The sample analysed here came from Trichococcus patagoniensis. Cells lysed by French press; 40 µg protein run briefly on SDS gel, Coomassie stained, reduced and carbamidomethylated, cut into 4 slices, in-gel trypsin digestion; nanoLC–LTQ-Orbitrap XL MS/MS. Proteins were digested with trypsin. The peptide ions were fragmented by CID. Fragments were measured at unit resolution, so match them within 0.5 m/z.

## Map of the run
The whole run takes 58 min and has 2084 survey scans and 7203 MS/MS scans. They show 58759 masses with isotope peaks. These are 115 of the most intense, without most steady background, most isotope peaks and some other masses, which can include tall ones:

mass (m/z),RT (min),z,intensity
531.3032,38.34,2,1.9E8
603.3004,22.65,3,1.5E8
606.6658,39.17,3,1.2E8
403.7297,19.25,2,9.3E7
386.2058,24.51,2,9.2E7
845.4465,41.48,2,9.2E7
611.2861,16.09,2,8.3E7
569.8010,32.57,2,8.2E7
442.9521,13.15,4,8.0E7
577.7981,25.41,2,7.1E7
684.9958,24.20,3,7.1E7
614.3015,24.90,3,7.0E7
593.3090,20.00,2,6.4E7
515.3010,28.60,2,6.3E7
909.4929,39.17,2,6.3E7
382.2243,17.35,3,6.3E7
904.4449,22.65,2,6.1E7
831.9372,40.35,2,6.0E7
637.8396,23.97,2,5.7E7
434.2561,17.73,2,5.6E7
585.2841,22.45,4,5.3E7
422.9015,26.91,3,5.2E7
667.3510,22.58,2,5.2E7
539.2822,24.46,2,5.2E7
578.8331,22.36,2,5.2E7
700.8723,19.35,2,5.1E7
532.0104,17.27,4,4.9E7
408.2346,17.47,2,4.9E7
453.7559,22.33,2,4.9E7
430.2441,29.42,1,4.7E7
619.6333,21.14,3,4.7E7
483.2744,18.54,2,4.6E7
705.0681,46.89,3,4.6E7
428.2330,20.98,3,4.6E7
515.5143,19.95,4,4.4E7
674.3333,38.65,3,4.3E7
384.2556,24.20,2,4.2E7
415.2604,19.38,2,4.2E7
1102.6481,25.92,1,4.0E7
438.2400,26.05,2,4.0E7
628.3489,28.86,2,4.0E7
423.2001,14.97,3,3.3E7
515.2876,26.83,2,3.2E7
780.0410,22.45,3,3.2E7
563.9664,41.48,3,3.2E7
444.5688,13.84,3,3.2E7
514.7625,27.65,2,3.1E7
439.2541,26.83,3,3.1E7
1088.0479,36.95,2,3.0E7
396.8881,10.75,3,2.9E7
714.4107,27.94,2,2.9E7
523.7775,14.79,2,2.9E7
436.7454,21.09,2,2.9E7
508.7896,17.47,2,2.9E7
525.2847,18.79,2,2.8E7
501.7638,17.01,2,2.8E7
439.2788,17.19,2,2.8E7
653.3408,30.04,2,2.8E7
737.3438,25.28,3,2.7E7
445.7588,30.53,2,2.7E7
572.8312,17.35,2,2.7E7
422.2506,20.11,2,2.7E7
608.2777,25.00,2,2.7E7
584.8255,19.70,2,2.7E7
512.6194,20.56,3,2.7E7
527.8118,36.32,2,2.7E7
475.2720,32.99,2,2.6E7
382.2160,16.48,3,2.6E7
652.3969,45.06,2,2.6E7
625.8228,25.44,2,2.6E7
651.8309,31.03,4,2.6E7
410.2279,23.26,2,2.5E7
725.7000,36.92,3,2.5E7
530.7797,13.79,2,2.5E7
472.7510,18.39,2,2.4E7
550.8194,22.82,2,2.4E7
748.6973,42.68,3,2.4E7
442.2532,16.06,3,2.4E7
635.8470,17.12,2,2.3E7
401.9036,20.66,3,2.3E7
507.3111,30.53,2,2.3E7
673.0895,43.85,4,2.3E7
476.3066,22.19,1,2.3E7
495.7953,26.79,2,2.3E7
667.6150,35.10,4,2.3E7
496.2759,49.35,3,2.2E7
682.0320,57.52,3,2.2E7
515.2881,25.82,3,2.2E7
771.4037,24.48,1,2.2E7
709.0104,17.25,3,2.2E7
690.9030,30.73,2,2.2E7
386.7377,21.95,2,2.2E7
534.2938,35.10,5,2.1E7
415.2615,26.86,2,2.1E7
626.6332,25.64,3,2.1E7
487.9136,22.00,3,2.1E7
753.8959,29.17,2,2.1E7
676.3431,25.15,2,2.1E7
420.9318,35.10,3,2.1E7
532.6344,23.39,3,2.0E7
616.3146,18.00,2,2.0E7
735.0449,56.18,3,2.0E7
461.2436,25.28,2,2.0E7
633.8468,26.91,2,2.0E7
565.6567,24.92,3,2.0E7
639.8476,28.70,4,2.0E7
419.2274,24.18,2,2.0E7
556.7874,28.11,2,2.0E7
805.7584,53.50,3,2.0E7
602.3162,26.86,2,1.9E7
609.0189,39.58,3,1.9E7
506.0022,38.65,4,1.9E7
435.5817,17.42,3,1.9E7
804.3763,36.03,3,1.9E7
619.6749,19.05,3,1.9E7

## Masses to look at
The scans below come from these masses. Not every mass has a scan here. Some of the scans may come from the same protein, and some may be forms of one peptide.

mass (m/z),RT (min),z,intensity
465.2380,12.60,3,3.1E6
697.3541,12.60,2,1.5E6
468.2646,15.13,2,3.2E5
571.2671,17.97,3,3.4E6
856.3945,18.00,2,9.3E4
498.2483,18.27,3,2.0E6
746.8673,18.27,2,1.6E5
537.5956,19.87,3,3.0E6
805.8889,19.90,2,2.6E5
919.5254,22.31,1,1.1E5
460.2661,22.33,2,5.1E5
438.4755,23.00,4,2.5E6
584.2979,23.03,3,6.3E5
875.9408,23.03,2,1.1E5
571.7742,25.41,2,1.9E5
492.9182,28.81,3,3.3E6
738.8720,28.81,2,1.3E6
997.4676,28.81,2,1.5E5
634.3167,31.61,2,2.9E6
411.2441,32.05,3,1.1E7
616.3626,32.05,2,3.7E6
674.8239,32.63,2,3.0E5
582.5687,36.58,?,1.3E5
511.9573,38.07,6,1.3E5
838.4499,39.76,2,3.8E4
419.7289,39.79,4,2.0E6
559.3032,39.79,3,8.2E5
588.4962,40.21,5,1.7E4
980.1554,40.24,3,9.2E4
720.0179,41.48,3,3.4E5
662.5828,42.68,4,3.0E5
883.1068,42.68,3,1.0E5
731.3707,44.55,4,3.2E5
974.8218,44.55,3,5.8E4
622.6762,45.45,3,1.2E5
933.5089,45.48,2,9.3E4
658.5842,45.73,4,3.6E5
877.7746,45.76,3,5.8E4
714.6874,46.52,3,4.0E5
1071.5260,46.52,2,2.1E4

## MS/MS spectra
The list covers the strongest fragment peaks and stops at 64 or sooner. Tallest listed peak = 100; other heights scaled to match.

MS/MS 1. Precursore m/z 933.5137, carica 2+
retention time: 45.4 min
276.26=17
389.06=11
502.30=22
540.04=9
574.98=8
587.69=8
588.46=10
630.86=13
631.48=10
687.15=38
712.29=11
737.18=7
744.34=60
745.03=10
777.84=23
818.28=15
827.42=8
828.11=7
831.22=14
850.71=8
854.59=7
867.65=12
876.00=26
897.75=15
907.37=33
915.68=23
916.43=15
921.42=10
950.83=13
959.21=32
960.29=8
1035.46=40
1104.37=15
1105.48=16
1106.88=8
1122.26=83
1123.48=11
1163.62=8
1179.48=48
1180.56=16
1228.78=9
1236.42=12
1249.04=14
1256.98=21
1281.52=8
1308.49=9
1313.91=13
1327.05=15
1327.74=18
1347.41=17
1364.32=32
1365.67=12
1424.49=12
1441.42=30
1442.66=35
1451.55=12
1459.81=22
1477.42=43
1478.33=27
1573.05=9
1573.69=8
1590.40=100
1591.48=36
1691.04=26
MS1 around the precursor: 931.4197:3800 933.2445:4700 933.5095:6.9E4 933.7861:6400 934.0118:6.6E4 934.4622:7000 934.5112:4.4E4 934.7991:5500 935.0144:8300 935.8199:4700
Ion assignments: 389.06 [y3 +ITR], 502.30 [y4 +L], 907.37 [y7 +YNQ], 1035.46 [y8 +Q], 1122.26 [y9 +S], 1179.48 [y10 +G], 1441.42 [y12 +DF], 777.84 [y13++ +L], 827.42 [y14++ +V], 540.04 [b5], 687.15 [b6 +F], 831.22 [b8 +GS], 959.21 [b9 +Q], 1236.42 [b11 +YN], 1364.32 [b12 +Q], 1477.42 [b13 +L], 1590.40 [b14 +I], 1308.49 [y11-H2O], 1424.49 [y12-NH3], 712.29 [y12-H2O++], 1347.41 [b12-NH3], 1573.69 [b14-NH3], 744.34 [y6 or b7], 1104.37 [b10-H2O or y9-H2O], 960.29 [b9 isotope], 1180.56 [y10 isotope], 1478.33 [b13 isotope], 1591.48 [b14 isotope]
Proposed peptide: IVVLDFGSQYNQLITR
Conf.: confident, 99%
Alternative assignments: none in contention

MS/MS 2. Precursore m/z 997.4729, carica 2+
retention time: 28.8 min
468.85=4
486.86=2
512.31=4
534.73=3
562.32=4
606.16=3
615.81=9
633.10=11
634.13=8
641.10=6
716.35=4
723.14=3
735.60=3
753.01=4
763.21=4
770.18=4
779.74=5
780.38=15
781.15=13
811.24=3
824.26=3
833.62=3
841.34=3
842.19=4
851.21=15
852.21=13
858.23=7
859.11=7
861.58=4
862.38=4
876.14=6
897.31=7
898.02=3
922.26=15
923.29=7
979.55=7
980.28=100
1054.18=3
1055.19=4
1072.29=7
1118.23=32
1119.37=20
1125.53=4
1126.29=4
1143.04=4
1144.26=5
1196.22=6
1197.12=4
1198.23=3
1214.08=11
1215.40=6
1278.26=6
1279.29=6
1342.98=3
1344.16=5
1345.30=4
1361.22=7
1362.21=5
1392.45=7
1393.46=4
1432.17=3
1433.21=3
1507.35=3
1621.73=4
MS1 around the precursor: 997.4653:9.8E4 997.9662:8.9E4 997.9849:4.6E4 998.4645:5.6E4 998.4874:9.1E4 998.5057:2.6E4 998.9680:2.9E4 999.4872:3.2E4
Ion assignments: 633.10 [y6], 780.38 [y7 +F], 851.21 [y8 +A], 922.26 [y9 +A], 1118.23 [y11 +PV], 1392.45 [y13 +NC(cam)], 811.24 [y15++ +ND], 897.31 [y17++ +AT], 876.14 [b8], 1072.29 [b10 +PV], 763.21 [y7-NH3], 858.23 [b8-H2O], 859.11 [b8-NH3], 1054.18 [b10-H2O], 1055.19 [b10-NH3], 1126.29 [b11-NH3], 923.29 [y9 isotope], 1119.37 [y11 isotope], 1393.46 [y13 isotope]
Proposed peptide: VTATNDNC(cam)PVAAFANTAEK
Conf.: confident, 99%
Alternative assignments: none in contention

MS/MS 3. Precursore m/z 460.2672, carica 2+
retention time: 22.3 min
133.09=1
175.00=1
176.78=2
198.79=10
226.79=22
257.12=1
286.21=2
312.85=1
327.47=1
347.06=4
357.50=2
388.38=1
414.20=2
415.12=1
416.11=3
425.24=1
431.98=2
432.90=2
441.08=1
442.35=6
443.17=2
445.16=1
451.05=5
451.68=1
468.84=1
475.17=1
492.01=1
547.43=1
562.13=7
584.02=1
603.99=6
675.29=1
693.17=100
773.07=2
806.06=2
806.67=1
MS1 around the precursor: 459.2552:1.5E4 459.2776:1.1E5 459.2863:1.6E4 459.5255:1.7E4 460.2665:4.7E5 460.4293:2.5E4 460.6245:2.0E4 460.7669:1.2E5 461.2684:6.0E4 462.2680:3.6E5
Ion assignments: 347.06 [y3 +SLK], 562.13 [y5 +SQ], 693.17 [y6 +M], 226.79 [b2 +LI], 773.07 [b7], 198.79 [a2], 451.05 [precursor-H2O++]
Proposed peptide: LIMSQSLK
Conf.: confident, 99%
Alternative assignments: none in contention

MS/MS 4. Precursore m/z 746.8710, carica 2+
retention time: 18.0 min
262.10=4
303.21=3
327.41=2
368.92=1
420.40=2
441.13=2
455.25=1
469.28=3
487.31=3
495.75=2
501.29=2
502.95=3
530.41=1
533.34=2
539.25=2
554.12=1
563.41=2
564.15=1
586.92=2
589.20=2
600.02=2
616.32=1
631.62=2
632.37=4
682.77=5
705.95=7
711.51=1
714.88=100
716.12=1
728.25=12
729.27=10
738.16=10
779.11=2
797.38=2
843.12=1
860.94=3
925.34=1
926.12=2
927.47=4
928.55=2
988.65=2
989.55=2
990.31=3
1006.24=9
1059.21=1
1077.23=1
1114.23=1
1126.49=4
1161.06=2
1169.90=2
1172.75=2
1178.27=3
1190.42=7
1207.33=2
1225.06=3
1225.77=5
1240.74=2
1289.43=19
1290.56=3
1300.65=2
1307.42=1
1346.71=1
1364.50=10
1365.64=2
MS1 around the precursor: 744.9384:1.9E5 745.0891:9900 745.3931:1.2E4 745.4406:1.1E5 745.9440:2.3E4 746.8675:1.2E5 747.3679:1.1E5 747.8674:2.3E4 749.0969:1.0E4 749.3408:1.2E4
Ion assignments: 303.21 [y3 +VGK], 502.95 [y5 +SL], 632.37 [y6 +E], 1006.24 [y9 +QVM(ox)], 1178.27 [y11 +GD], 1364.50 [y13 +GE], 682.77 [y13++], 990.31 [b9], 1190.42 [b11 +SL], 1289.43 [b12 +V], 1365.64 [y13 isotope]
Proposed peptide: KGEGDQVM(ox)ESLVGK
Conf.: confident, 99%
Alternative assignments: none in contention

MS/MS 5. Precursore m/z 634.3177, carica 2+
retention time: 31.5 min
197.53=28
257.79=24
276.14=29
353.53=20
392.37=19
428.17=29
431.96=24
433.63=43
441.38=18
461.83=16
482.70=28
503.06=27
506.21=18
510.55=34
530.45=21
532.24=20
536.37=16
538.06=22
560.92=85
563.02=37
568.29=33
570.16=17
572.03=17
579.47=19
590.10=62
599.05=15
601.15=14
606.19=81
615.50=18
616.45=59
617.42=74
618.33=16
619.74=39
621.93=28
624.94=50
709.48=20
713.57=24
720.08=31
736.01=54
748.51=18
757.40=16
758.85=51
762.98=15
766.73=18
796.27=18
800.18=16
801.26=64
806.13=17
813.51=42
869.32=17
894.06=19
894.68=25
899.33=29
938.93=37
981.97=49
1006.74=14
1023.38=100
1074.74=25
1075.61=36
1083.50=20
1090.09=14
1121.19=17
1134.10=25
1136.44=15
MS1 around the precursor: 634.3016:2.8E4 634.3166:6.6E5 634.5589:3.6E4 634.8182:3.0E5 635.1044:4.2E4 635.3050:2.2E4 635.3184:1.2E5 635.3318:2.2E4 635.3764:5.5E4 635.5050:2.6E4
Ion assignments: 276.14 [y2 +EK], 894.68 [y7], 1023.38 [y8 +E], 1136.44 [y9 +I], 624.94 [precursor-H2O++]
Proposed peptide: MIEQFTELEK
Conf.: confident, 99%
Alternative assignments: none in contention

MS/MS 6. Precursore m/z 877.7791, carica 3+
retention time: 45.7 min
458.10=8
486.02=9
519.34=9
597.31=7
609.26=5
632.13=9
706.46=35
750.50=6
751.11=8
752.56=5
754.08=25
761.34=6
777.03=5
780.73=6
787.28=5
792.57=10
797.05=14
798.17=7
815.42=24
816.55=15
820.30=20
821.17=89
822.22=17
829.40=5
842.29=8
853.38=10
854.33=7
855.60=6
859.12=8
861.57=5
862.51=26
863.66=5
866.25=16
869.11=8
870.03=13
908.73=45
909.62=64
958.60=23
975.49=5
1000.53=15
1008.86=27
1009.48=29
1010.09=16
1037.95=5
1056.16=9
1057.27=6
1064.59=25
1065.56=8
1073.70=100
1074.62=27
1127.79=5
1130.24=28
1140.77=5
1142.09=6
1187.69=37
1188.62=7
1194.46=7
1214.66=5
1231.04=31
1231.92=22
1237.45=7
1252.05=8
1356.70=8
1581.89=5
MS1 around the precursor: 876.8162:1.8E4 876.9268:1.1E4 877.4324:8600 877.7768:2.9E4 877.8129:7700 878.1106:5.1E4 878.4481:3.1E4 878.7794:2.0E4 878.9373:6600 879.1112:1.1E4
Ion assignments: 519.34 [y5], 632.13 [y6 +I], 761.34 [y7 +E], 862.51 [y8 +T], 975.49 [y9 +I], 706.46 [y13++], 750.50 [y14++ +S], 908.73 [y16++ +WM], 1009.48 [y18++ +TV], 1073.70 [y19++ +E], 1130.24 [y20++ +I], 754.08 [y20+++], 1187.69 [y21++ +D], 1231.04 [y22++ +S], 821.17 [y22+++], 486.02 [b5], 815.42 [b8 +ETV], 1356.70 [b12], 1064.59 [y19-H2O++], 597.31 [b6-H2O], 820.30 [b15-H2O++ or b15-NH3++], 958.60 [y17++ or y9-NH3], 816.55 [b8 isotope], 863.66 [y8 isotope]
Proposed peptide: GLSDIETVWMSHGDKITEIPAGFK
Conf.: confident, 99%
Alternative assignments: none in contention

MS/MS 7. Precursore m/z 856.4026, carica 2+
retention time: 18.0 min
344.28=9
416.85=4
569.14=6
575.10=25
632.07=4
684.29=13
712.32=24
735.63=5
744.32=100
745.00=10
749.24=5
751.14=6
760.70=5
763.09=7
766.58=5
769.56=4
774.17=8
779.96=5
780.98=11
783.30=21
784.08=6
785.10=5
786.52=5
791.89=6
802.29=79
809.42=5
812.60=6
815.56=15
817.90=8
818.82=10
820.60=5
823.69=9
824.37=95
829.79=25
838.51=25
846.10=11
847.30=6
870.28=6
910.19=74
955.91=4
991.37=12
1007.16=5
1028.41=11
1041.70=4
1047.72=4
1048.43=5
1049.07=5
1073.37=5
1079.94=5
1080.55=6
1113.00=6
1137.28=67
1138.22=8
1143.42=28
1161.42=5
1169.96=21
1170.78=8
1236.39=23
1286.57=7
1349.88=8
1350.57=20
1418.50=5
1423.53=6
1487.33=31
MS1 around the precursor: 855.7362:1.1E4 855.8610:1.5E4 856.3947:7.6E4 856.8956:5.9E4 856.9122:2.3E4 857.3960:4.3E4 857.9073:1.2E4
Ion assignments: 569.14 [y4], 684.29 [y5 +D], 910.19 [y7 +PE], 1080.55 [y9 +GL], 1137.28 [y10 +G], 1236.39 [y11 +V], 1350.57 [y12 +N], 1487.33 [y13 +H], 744.32 [y13++], 575.10 [b5], 632.07 [b6 +G], 802.29 [b8 +GL], 1028.41 [b10 +PE], 1143.42 [b11 +D], 1418.50 [b13 +M(ox)Q], 783.30 [b14++ +F], 1138.22 [y10 isotope]
Proposed peptide: SHHNVGGLPEDM(ox)QFK
Conf.: confident, 99%
Alternative assignments: none in contention

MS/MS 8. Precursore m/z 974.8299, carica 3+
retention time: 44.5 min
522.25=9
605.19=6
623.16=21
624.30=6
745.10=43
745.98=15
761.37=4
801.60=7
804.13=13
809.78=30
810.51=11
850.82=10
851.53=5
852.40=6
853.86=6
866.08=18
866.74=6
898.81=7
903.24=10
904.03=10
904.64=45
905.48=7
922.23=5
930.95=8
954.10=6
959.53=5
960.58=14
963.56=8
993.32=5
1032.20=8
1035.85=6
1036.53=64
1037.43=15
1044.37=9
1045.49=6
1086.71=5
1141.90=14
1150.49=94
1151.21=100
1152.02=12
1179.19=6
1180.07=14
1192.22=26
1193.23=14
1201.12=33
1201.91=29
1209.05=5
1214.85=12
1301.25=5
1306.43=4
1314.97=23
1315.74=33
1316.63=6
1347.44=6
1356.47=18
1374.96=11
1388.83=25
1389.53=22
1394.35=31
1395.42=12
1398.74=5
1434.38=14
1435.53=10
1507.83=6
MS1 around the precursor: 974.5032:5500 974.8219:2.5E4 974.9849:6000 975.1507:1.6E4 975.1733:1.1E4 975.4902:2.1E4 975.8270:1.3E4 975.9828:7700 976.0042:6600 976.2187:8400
Ion assignments: 623.16 [y5], 1192.22 [y10], 1434.38 [y12 +IE], 904.03 [y23+++], 745.10 [b13++], 922.23 [b16++ +IEI], 1036.53 [b18++ +LD], 1150.49 [b20++ +LD], 1201.12 [b21++ +T], 1314.97 [b23++ +PM], 1388.83 [b24++ +F], 809.78 [y20+++ or y14-H2O++], 1141.90 [b20-NH3++ or b20-H2O++], 624.30 [y5 isotope], 1193.23 [y10 isotope], 1435.53 [y12 isotope]
Proposed peptide: VIPADEREYGRSDIEILDLDTPMFK
Conf.: probable, 90%
Alternative assignments: none in contention

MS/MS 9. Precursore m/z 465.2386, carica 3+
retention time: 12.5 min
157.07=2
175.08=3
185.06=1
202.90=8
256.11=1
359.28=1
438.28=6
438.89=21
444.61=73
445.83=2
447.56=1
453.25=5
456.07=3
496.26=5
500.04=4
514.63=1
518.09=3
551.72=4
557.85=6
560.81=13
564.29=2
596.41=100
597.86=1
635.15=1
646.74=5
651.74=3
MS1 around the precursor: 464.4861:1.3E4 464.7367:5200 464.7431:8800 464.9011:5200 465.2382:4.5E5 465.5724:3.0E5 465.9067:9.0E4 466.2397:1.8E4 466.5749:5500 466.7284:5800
Ion assignments: 438.89 [y8++], 496.26 [y9++ +D], 560.81 [y10++ +E], 596.41 [y11++ +A], 646.74 [y12++ +T], 202.90 [b2 +TT], 518.09 [b5 +AED], 551.72 [y10-H2O++], 500.04 [b5-H2O], 175.08 [a2]
Proposed peptide: TTAEDIKAM(ox)GNVK
Conf.: confident, 99%
Alternative assignments: none in contention

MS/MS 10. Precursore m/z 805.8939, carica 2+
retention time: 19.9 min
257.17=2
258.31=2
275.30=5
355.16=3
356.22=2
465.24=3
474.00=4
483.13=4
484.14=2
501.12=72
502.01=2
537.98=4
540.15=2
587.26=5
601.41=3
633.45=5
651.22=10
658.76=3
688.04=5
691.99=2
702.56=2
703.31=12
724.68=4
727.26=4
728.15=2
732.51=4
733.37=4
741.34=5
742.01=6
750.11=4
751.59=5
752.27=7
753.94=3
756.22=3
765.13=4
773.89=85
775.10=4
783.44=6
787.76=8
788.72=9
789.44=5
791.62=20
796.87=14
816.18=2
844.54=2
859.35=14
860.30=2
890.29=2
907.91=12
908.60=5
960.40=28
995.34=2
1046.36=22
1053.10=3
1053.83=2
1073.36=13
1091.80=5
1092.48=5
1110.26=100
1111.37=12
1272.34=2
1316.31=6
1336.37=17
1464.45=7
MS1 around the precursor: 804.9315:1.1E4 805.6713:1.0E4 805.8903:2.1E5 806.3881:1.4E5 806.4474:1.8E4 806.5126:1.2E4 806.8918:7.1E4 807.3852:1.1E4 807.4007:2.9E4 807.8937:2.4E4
Ion assignments: 501.12 [y4], 703.31 [y6 +SD], 859.35 [y8 +GV], 960.40 [y9 +T], 1073.36 [y10 +L], 601.41 [y11++ +K], 658.76 [y12++ +D], 537.98 [b4], 651.22 [b5 +L], 752.27 [b6 +T], 995.34 [b9 +GVS], 1110.26 [b10 +D], 1336.37 [b12 +PE], 1464.45 [b13 +Q], 257.17 [y2-H2O], 483.13 [y4-H2O], 890.29 [b8-H2O], 1092.48 [b10-H2O], 796.87 [precursor-H2O++], 502.01 [y4 isotope], 860.30 [y8 isotope], 1111.37 [b10 isotope]
Proposed peptide: FM(ox)DKLTGVSDPEQK
Conf.: confident, 99%
Alternative assignments: none in contention

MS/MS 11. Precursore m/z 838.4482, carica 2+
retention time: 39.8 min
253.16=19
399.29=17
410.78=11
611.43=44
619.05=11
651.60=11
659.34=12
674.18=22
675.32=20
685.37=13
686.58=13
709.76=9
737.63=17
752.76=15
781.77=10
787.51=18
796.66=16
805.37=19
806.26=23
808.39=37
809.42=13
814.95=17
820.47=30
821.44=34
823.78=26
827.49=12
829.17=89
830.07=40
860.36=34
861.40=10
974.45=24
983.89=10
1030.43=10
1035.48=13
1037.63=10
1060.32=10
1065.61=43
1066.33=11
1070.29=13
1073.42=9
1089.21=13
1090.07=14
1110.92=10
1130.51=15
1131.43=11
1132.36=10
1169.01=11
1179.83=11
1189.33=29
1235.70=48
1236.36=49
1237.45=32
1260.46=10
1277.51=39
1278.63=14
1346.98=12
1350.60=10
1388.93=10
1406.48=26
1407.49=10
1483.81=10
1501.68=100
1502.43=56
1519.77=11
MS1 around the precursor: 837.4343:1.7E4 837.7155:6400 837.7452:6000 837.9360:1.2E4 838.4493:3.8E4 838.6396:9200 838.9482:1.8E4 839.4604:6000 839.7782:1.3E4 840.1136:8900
Ion assignments: 611.43 [y5], 827.49 [y7 +SE], 974.45 [y8 +F], 1073.42 [y9 +V], 1130.51 [y10 +G], 1277.51 [y11 +F], 1406.48 [y12 +E], 781.77 [y13++ +R], 1065.61 [b9], 1501.68 [b13], 253.16 [b2-NH3], 685.37 [b6-NH3], 1483.81 [b13-H2O], 399.29 [b3 or y3], 829.17 [precursor-H2O++], 1131.43 [y10 isotope], 1278.63 [y11 isotope], 1407.49 [y12 isotope]
Proposed peptide: IREFGVFSELVSHR
Conf.: confident, 99%
Alternative assignments: none in contention

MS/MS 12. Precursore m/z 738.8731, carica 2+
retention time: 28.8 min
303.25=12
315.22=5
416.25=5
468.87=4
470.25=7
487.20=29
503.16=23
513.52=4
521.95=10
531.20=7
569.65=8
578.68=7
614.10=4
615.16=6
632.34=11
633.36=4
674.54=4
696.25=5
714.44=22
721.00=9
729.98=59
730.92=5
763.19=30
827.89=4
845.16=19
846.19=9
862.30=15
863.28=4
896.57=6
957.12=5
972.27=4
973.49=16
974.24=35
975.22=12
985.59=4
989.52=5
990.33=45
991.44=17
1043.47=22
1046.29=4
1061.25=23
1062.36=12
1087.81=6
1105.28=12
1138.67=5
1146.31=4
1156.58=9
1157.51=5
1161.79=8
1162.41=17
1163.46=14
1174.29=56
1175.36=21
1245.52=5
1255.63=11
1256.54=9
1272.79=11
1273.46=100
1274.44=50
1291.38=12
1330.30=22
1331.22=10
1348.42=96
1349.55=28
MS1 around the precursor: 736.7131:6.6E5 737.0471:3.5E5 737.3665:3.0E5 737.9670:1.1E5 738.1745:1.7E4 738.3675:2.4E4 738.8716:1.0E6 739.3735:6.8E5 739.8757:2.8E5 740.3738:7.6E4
Relative to scan 4, this peptide measures about 16.00 Da lighter. Recurring here: that scan's y5 and y6. Moved by the same mass: scan 4's b9 to 974.24, b11 to 1174.29, b12 to 1273.46, y9 to 990.33, y11 to 1162.41.
Ion assignments: 416.25 [y4], 503.16 [y5 +S], 632.34 [y6 +E], 763.19 [y7 +M], 862.30 [y8 +V], 990.33 [y9 +Q], 1105.28 [y10 +D], 1162.41 [y11 +G], 1291.38 [y12 +E], 1348.42 [y13 +G], 674.54 [y13++], 845.16 [b8], 974.24 [b9 +E], 1061.25 [b10 +S], 1174.29 [b11 +L], 1273.46 [b12 +V], 614.10 [y6-H2O], 972.27 [y9-H2O], 696.25 [b7-H2O], 957.12 [b9-NH3], 1146.31 [a11], 1245.52 [a12], 729.98 [precursor-H2O++], 633.36 [y6 isotope], 846.19 [b8 isotope], 863.28 [y8 isotope], 975.22 [b9 isotope], 991.44 [y9 isotope], 1062.36 [b10 isotope], 1163.46 [y11 isotope], 1175.36 [b11 isotope], 1274.44 [b12 isotope], 1349.55 [y13 isotope]
Proposed peptide: KGEGDQVMESLVGK
Conf.: confident, 99%
Alternative assignments: none in contention

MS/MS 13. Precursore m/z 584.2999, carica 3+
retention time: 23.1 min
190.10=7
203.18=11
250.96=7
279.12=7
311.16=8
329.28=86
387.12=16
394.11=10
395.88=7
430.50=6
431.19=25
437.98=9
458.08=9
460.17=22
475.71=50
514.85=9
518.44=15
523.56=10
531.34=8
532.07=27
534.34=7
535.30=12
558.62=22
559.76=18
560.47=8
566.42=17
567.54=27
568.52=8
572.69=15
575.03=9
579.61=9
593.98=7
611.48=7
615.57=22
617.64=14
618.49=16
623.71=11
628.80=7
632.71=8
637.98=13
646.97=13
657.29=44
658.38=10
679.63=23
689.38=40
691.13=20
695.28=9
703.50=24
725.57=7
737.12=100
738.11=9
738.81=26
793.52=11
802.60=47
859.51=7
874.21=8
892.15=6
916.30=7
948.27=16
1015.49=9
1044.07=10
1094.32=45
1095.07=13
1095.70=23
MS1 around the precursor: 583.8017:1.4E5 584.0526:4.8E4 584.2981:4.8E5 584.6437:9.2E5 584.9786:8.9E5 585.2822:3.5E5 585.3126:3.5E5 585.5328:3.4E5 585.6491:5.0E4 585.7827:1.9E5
Ion assignments: 431.19 [y3 +QKR], 560.47 [y4 +E], 657.29 [y5 +P], 329.28 [y5++], 859.51 [y7 +SD], 430.50 [y7++], 1015.49 [y9 +GV], 558.62 [y10++ +T], 615.57 [y11++ +L], 679.63 [y12++ +K], 737.12 [y13++ +D], 802.60 [y14++ +M], 279.12 [b2 +FM], 394.11 [b3 +D], 892.15 [b8], 1094.32 [b10 +SD], 250.96 [a2], 793.52 [b7 or y14-H2O++], 658.38 [y5 isotope]
Proposed peptide: FMDKLTGVSDPEQKR
Conf.: confident, 99%
Alternative assignments: none in contention

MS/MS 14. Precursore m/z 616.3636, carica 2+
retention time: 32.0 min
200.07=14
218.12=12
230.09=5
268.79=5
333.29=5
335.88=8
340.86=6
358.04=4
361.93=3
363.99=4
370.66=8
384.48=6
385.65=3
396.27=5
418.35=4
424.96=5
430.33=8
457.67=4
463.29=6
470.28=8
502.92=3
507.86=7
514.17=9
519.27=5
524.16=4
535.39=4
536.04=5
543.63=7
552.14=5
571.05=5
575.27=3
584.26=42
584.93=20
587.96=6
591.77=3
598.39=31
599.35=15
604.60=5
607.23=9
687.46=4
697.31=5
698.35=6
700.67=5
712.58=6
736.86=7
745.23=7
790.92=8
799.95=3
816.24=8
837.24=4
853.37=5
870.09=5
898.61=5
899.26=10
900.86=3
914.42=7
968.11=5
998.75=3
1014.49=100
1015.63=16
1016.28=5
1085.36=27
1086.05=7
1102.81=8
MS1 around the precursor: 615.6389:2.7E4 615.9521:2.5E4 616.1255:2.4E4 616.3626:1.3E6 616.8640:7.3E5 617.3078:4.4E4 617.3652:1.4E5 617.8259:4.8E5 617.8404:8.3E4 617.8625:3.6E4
Ion assignments: 218.12 [y2 +AK], 333.29 [y3 +D], 687.46 [y6 +VRV], 914.42 [y8 +NI], 514.17 [y9++ +L], 899.26 [b8], 1014.49 [b9 +D], 1085.36 [b10 +A], 200.07 [y2-H2O], 607.23 [precursor-H2O++], 1015.63 [b9 isotope]
Proposed peptide: FGLNIVRVDAK
Conf.: confident, 99%
Alternative assignments: none in contention

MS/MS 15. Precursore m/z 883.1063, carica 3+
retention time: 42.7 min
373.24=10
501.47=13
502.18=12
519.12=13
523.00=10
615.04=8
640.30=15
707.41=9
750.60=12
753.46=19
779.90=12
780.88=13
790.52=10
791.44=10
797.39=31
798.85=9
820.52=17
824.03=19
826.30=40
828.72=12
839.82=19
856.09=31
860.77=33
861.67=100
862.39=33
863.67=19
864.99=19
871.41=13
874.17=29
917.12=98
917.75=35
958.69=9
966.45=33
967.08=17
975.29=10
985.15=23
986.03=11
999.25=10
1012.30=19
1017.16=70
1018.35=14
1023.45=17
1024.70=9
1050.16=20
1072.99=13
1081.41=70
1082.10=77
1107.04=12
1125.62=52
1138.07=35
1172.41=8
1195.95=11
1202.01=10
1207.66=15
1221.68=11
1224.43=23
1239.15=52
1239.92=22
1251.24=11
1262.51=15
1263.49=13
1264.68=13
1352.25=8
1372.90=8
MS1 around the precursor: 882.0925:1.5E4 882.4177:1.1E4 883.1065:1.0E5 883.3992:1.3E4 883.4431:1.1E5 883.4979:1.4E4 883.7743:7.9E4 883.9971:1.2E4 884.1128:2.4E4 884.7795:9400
Relative to scan 6, the neutral mass is about 15.98 Da heavier. Recurring here: that scan's y5, y8 and y14++. Moved by the same mass, divided by the ion's charge: that scan's y16++ to 917.12, y18++ to 1017.16, y19++ to 1081.41, y20++ to 1138.07, y21++ to 1195.95.
Ion assignments: 519.12 [y5], 862.39 [y8 +TEI], 750.60 [y14++], 824.03 [y15++ +M(ox)], 917.12 [y16++ +W], 966.45 [y17++ +V], 1017.16 [y18++ +T], 1081.41 [y19++ +E], 1138.07 [y20++ +I], 1195.95 [y21++ +D], 1239.15 [y22++ +S], 373.24 [b4], 615.04 [b6 +IE], 1251.24 [b23++], 502.18 [y5-NH3], 797.39 [b8-H2O or y21+++]
Proposed peptide: GLSDIETVWM(ox)SHGDKITEIPAGFK
Conf.: confident, 99%
Alternative assignments: none in contention

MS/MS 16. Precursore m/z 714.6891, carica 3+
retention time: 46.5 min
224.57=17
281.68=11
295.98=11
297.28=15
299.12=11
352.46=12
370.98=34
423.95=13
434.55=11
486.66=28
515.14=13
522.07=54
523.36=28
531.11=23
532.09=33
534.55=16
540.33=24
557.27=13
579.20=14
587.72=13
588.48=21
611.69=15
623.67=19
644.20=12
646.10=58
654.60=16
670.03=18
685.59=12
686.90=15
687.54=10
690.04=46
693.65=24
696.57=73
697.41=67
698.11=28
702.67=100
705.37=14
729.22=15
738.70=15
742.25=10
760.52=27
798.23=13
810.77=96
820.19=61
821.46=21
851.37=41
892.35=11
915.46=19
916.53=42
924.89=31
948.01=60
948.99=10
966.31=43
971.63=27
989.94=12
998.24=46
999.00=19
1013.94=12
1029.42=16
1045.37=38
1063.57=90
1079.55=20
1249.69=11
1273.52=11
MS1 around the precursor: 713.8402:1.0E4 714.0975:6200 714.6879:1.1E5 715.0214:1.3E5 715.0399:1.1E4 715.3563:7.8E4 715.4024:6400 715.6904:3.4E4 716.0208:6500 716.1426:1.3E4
Compared with scan 8, this peptide measures about 780.42 Da lighter. Shifted by that mass, divided by the ion's charge: that scan's b16++ to 532.09 (b9++ here), b18++ to 646.10 (b11++ here), b20++ to 760.52 (b13++ here), b21++ to 810.77 (b14++ here), b23++ to 924.89 (b16++ here).
Ion assignments: 522.07 [y4], 851.37 [y7 +LDT], 966.31 [y8 +D], 1079.55 [y9 +L], 540.33 [y9++], 297.28 [b5++], 821.46 [b7 +DI], 1063.57 [b9 +EI], 532.09 [b9++], 646.10 [b11++ +LD], 702.67 [b12++ +L], 760.52 [b13++ +D], 810.77 [b14++ +T], 924.89 [b16++ +PM], 523.36 [b9-H2O++], 1273.52 [b11-H2O]
Proposed peptide: EYGRSDIEILDLDTPMFK
Conf.: confident, 99%
Alternative assignments: none in contention

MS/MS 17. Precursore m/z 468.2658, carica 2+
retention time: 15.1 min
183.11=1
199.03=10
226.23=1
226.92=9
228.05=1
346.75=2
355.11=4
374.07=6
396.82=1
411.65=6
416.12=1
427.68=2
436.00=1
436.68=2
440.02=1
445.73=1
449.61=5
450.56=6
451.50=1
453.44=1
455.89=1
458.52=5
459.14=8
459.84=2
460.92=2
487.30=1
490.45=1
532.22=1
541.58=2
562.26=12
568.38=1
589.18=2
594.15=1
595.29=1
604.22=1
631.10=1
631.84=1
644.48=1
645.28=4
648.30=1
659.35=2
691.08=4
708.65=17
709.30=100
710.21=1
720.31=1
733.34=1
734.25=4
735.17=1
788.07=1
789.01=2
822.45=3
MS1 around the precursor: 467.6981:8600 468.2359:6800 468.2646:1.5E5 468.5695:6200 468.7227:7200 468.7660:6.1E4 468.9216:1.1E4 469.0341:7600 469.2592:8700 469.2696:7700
Against scan 3, the neutral mass is about 16.00 Da heavier. The peaks in common include that scan's b2 and y5. Shifted by that mass: that scan's y6 to 709.30.
Ion assignments: 562.26 [y5], 709.30 [y6 +M(ox)], 355.11 [y6++], 822.45 [y7 +I], 411.65 [y7++], 226.92 [b2 +LI], 374.07 [b3 +M(ox)], 460.92 [b4 +S], 589.18 [b5 +Q], 691.08 [y6-H2O], 199.03 [a2], 459.14 [precursor-H2O++], 710.21 [y6 isotope]
Proposed peptide: LIM(ox)SQSLK
Conf.: confident, 99%
Alternative assignments: none in contention

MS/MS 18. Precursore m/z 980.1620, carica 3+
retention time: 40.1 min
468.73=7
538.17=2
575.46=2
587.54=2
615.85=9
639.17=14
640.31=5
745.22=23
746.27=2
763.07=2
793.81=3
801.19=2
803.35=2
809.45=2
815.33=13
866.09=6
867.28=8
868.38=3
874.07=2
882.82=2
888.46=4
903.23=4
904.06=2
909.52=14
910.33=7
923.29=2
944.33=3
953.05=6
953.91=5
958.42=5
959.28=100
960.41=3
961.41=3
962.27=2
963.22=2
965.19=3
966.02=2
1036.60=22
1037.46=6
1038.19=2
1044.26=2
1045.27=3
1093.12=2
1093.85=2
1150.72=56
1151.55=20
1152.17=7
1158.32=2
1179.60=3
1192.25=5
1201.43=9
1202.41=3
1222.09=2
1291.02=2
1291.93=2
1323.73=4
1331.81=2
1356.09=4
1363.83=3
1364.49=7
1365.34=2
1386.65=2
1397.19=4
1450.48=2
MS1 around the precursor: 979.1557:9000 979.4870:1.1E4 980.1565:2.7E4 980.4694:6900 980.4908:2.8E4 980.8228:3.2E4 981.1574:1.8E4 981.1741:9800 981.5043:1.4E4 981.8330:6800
Against scan 8, this peptide measures about 16.00 Da heavier. Recurring here: scan 8's b13++, b18++, b20++ and b21++. Moved by the same mass, divided by the ion's charge: scan 8's y5 to 639.17, y23+++ to 909.52.
Ion assignments: 538.17 [y4], 639.17 [y5 +T], 867.28 [y7 +LD], 815.33 [y20+++], 1363.83 [y23++ +PAD], 909.52 [y23+++], 745.22 [b13++], 866.09 [b15++ +IE], 1036.60 [b18++ +ILD], 1150.72 [b20++ +LD], 1201.43 [b21++ +T], 640.31 [y5 isotope], 868.38 [y7 isotope]
Proposed peptide: VIPADEREYGRSDIEILDLDTPM(ox)FK
Conf.: probable, 90%
Alternative assignments: none in contention

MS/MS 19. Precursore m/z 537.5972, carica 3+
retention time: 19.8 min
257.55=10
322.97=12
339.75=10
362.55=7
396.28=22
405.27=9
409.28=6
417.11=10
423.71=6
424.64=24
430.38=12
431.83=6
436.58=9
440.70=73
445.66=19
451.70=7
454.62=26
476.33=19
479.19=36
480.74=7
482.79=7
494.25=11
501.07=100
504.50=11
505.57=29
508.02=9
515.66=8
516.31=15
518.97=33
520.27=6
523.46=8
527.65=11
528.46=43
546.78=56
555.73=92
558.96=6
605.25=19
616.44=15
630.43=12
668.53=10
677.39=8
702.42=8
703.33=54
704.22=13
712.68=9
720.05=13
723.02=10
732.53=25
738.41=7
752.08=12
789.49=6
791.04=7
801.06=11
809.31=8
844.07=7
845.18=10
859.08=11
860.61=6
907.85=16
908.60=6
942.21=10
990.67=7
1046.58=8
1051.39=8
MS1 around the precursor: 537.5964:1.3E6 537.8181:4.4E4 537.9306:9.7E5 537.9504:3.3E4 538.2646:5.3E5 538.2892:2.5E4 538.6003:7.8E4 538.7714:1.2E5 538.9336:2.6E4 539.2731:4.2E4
Ion assignments: 501.07 [y4], 616.44 [y5 +D], 703.33 [y6 +S], 430.38 [y8++ +GV], 480.74 [y9++ +T], 732.53 [y13++], 809.31 [b7], 405.27 [b7++], 908.60 [b8 +V], 454.62 [b8++], 555.73 [b10++ +SD], 520.27 [b4-H2O], 396.28 [b7-H2O++], 445.66 [b8-H2O++], 546.78 [b10-H2O++], 704.22 [y6 isotope]
Proposed peptide: FM(ox)DKLTGVSDPEQK
Conf.: confident, 99%
Alternative assignments: none in contention

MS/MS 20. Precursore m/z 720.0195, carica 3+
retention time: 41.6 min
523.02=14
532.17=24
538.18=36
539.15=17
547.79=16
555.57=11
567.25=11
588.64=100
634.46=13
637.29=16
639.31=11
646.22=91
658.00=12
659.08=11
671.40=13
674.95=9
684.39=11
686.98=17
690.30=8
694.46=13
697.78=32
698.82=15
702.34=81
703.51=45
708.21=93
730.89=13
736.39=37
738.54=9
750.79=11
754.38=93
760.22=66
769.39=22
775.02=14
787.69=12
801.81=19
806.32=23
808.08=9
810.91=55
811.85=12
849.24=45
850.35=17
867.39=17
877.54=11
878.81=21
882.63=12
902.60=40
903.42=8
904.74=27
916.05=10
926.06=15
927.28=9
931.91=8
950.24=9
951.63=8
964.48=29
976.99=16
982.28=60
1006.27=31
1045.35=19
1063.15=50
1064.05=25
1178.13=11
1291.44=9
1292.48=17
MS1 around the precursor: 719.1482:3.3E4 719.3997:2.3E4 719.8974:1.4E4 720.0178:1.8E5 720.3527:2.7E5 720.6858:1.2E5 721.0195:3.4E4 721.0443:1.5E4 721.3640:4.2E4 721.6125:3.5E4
Compared with scan 16, the neutral mass is about 15.99 Da heavier. Recurring here: that scan's b9++, b11++, b13++ and b14++. Moved by the same mass: that scan's y4 to 538.18, y7 to 867.39, y8 to 982.28.
Ion assignments: 538.18 [y4], 639.31 [y5 +T], 754.38 [y6 +D], 867.39 [y7 +L], 982.28 [y8 +D], 904.74 [y15++], 708.21 [b6], 950.24 [b8 +IE], 532.17 [b9++ +I], 588.64 [b10++ +L], 1291.44 [b11 +D], 646.22 [b11++], 760.22 [b13++ +LD], 810.91 [b14++ +T], 1006.27 [b17++ +PM(ox)F], 690.30 [b6-H2O], 539.15 [y4 isotope]
Proposed peptide: EYGRSDIEILDLDTPM(ox)FK
Conf.: confident, 99%
Alternative assignments: none in contention

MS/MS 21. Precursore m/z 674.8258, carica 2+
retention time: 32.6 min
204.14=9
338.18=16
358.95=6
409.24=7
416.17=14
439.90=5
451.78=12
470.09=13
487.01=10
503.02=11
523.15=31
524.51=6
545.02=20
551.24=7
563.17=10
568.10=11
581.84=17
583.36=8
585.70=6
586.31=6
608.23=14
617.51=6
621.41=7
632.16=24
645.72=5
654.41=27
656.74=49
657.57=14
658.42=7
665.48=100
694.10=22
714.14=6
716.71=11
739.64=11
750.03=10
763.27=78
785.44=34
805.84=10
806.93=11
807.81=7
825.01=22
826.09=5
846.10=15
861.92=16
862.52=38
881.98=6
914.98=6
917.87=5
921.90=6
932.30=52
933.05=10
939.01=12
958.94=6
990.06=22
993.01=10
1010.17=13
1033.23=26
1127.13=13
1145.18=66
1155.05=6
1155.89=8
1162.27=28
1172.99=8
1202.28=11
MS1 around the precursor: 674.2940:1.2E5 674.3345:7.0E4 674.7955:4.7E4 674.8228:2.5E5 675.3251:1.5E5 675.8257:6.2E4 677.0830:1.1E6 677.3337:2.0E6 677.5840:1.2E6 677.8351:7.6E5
Against scan 12, the neutral mass is about 128.09 Da lighter. Shared peaks include that scan's y4, y5, y6, y7, y8 and y11. Moved by the same mass: scan 12's b9 to 846.10 (b8 here), b10 to 933.05 (b9 here), b12 to 1145.18 (b11 here).
Ion assignments: 204.14 [y2 +GK], 416.17 [y4 +LV], 503.02 [y5 +S], 632.16 [y6 +E], 763.27 [y7 +M], 862.52 [y8 +V], 1162.27 [y11 +GDQ], 581.84 [y11++], 358.95 [b4], 487.01 [b5 +Q], 846.10 [b8 +VME], 933.05 [b9 +S], 1145.18 [b11 +LV], 1202.28 [b12 +G], 470.09 [b5-NH3], 568.10 [b6-H2O], 914.98 [b9-H2O], 665.48 [precursor-H2O++]
Proposed peptide: GEGDQVMESLVGK
Conf.: confident, 99%
Alternative assignments: none in contention

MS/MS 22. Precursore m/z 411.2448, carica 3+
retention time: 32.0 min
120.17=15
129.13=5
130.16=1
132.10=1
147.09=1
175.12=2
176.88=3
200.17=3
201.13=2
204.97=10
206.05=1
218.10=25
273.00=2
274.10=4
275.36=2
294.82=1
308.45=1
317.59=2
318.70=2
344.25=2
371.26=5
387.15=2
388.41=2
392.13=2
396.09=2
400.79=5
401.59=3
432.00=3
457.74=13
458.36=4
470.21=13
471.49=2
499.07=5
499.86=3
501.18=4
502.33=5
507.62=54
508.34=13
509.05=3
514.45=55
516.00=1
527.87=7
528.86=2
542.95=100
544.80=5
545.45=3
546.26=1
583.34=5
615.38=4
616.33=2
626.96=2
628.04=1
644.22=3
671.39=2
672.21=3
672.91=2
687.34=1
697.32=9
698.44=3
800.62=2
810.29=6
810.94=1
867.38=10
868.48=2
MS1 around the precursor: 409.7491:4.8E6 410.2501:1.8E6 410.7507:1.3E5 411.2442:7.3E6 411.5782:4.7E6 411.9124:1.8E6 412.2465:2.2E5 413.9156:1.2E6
Ion assignments: 218.10 [y2 +AK], 344.25 [y6++], 457.74 [y8++ +NI], 514.45 [y9++ +L], 542.95 [y10++ +G], 204.97 [b2 +FG], 545.45 [b5 +LNI], 507.62 [b9++], 129.13 [y1-H2O], 200.17 [y2-H2O], 120.17 [F immonium], 546.26 [b5 isotope]
Proposed peptide: FGLNIVRVDAK
Conf.: confident, 99%
Alternative assignments: none in contention

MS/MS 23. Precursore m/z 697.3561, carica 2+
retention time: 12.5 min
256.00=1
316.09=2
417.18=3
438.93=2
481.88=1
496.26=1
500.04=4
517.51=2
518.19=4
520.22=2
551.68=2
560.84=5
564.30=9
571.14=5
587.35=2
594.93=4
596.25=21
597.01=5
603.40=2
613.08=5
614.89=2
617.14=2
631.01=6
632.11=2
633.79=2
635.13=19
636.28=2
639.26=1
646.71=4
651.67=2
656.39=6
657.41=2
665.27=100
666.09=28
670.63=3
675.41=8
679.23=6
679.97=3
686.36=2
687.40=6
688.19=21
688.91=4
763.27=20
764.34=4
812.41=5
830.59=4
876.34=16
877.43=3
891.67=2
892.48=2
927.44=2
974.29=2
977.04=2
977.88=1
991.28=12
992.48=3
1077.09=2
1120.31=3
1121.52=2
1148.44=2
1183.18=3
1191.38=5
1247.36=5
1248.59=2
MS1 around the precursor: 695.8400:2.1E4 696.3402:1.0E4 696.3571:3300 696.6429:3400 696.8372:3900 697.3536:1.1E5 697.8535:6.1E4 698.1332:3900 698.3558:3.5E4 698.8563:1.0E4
Same neutral mass as scan 9, at another charge and at about the same time. The peaks in common include that scan's b5, y10++, y11++ and y12++.
Ion assignments: 417.18 [y4], 564.30 [y5 +M(ox)], 635.13 [y6 +A], 763.27 [y7 +K], 876.34 [y8 +I], 991.28 [y9 +D], 560.84 [y10++ +E], 1191.38 [y11 +A], 596.25 [y11++], 646.71 [y12++ +T], 518.19 [b5], 631.01 [b6 +I], 1148.44 [b11], 1247.36 [b12 +V], 617.14 [y6-H2O], 500.04 [b5-H2O], 613.08 [b6-H2O], 812.41 [b8-H2O], 688.19 [precursor-H2O++], 632.11 [b6 isotope], 636.28 [y6 isotope], 764.34 [y7 isotope], 877.43 [y8 isotope], 992.48 [y9 isotope]
Proposed peptide: TTAEDIKAM(ox)GNVK
Conf.: confident, 99%
Alternative assignments: none in contention

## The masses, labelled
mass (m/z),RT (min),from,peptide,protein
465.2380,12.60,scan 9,TTAEDIKAM(ox)GNVK,guaA
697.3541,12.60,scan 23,TTAEDIKAM(ox)GNVK,guaA
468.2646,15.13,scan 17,LIM(ox)SQSLK,CBS domain containing-hemolysin-like protein (A0A2T5IQU8)
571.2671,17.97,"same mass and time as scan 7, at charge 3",SHHNVGGLPEDM(ox)QFK,guaA
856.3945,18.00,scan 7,SHHNVGGLPEDM(ox)QFK,guaA
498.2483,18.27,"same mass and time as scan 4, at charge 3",KGEGDQVM(ox)ESLVGK,guaA
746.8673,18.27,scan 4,KGEGDQVM(ox)ESLVGK,guaA
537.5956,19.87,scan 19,FM(ox)DKLTGVSDPEQK,guaA
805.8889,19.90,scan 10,FM(ox)DKLTGVSDPEQK,guaA
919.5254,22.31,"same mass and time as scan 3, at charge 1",LIMSQSLK,CBS domain containing-hemolysin-like protein (A0A2T5IQU8)
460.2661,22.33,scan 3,LIMSQSLK,CBS domain containing-hemolysin-like protein (A0A2T5IQU8)
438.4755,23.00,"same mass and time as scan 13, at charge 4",FMDKLTGVSDPEQKR,guaA
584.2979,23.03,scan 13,FMDKLTGVSDPEQKR,guaA
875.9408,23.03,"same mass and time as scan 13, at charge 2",FMDKLTGVSDPEQKR,guaA
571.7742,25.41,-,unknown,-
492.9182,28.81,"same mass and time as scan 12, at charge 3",KGEGDQVMESLVGK,guaA
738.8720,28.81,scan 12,KGEGDQVMESLVGK,guaA
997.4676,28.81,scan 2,VTATNDNC(cam)PVAAFANTAEK,guaA
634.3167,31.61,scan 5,MIEQFTELEK,guaA
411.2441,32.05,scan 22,FGLNIVRVDAK,guaA
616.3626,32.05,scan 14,FGLNIVRVDAK,guaA
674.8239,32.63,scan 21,GEGDQVMESLVGK,guaA
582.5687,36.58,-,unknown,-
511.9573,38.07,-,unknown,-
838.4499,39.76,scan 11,IREFGVFSELVSHR,guaA
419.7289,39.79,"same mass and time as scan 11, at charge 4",IREFGVFSELVSHR,guaA
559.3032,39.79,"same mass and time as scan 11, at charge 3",IREFGVFSELVSHR,guaA
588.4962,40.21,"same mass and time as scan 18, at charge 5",VIPADEREYGRSDIEILDLDTPM(ox)FK,guaA
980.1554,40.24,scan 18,VIPADEREYGRSDIEILDLDTPM(ox)FK,guaA
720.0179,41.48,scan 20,EYGRSDIEILDLDTPM(ox)FK,guaA
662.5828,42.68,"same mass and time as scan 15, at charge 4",GLSDIETVWM(ox)SHGDKITEIPAGFK,guaA
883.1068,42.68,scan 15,GLSDIETVWM(ox)SHGDKITEIPAGFK,guaA
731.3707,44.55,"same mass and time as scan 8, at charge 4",VIPADEREYGRSDIEILDLDTPMFK,guaA
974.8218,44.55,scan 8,VIPADEREYGRSDIEILDLDTPMFK,guaA
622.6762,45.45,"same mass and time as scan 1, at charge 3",IVVLDFGSQYNQLITR,guaA
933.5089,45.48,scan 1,IVVLDFGSQYNQLITR,guaA
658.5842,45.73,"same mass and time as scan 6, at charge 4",GLSDIETVWMSHGDKITEIPAGFK,guaA
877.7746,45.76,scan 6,GLSDIETVWMSHGDKITEIPAGFK,guaA
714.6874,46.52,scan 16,EYGRSDIEILDLDTPMFK,guaA
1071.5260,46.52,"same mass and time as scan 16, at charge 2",EYGRSDIEILDLDTPMFK,guaA

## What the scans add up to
- Scans 1, 2, 4, 5, 6, 7, 8, 9, 10, 11, 12, 13, 14, 15, 16, 18, 19, 20, 21, 22 and 23: 14 peptides of GMP synthase [glutamine-hydrolyzing] (guaA, A0A2T5IMV0). These scans cover residues 1-26, 28-54, 102-169, 262-286, 289-303 and 349-363 of its 517 residues.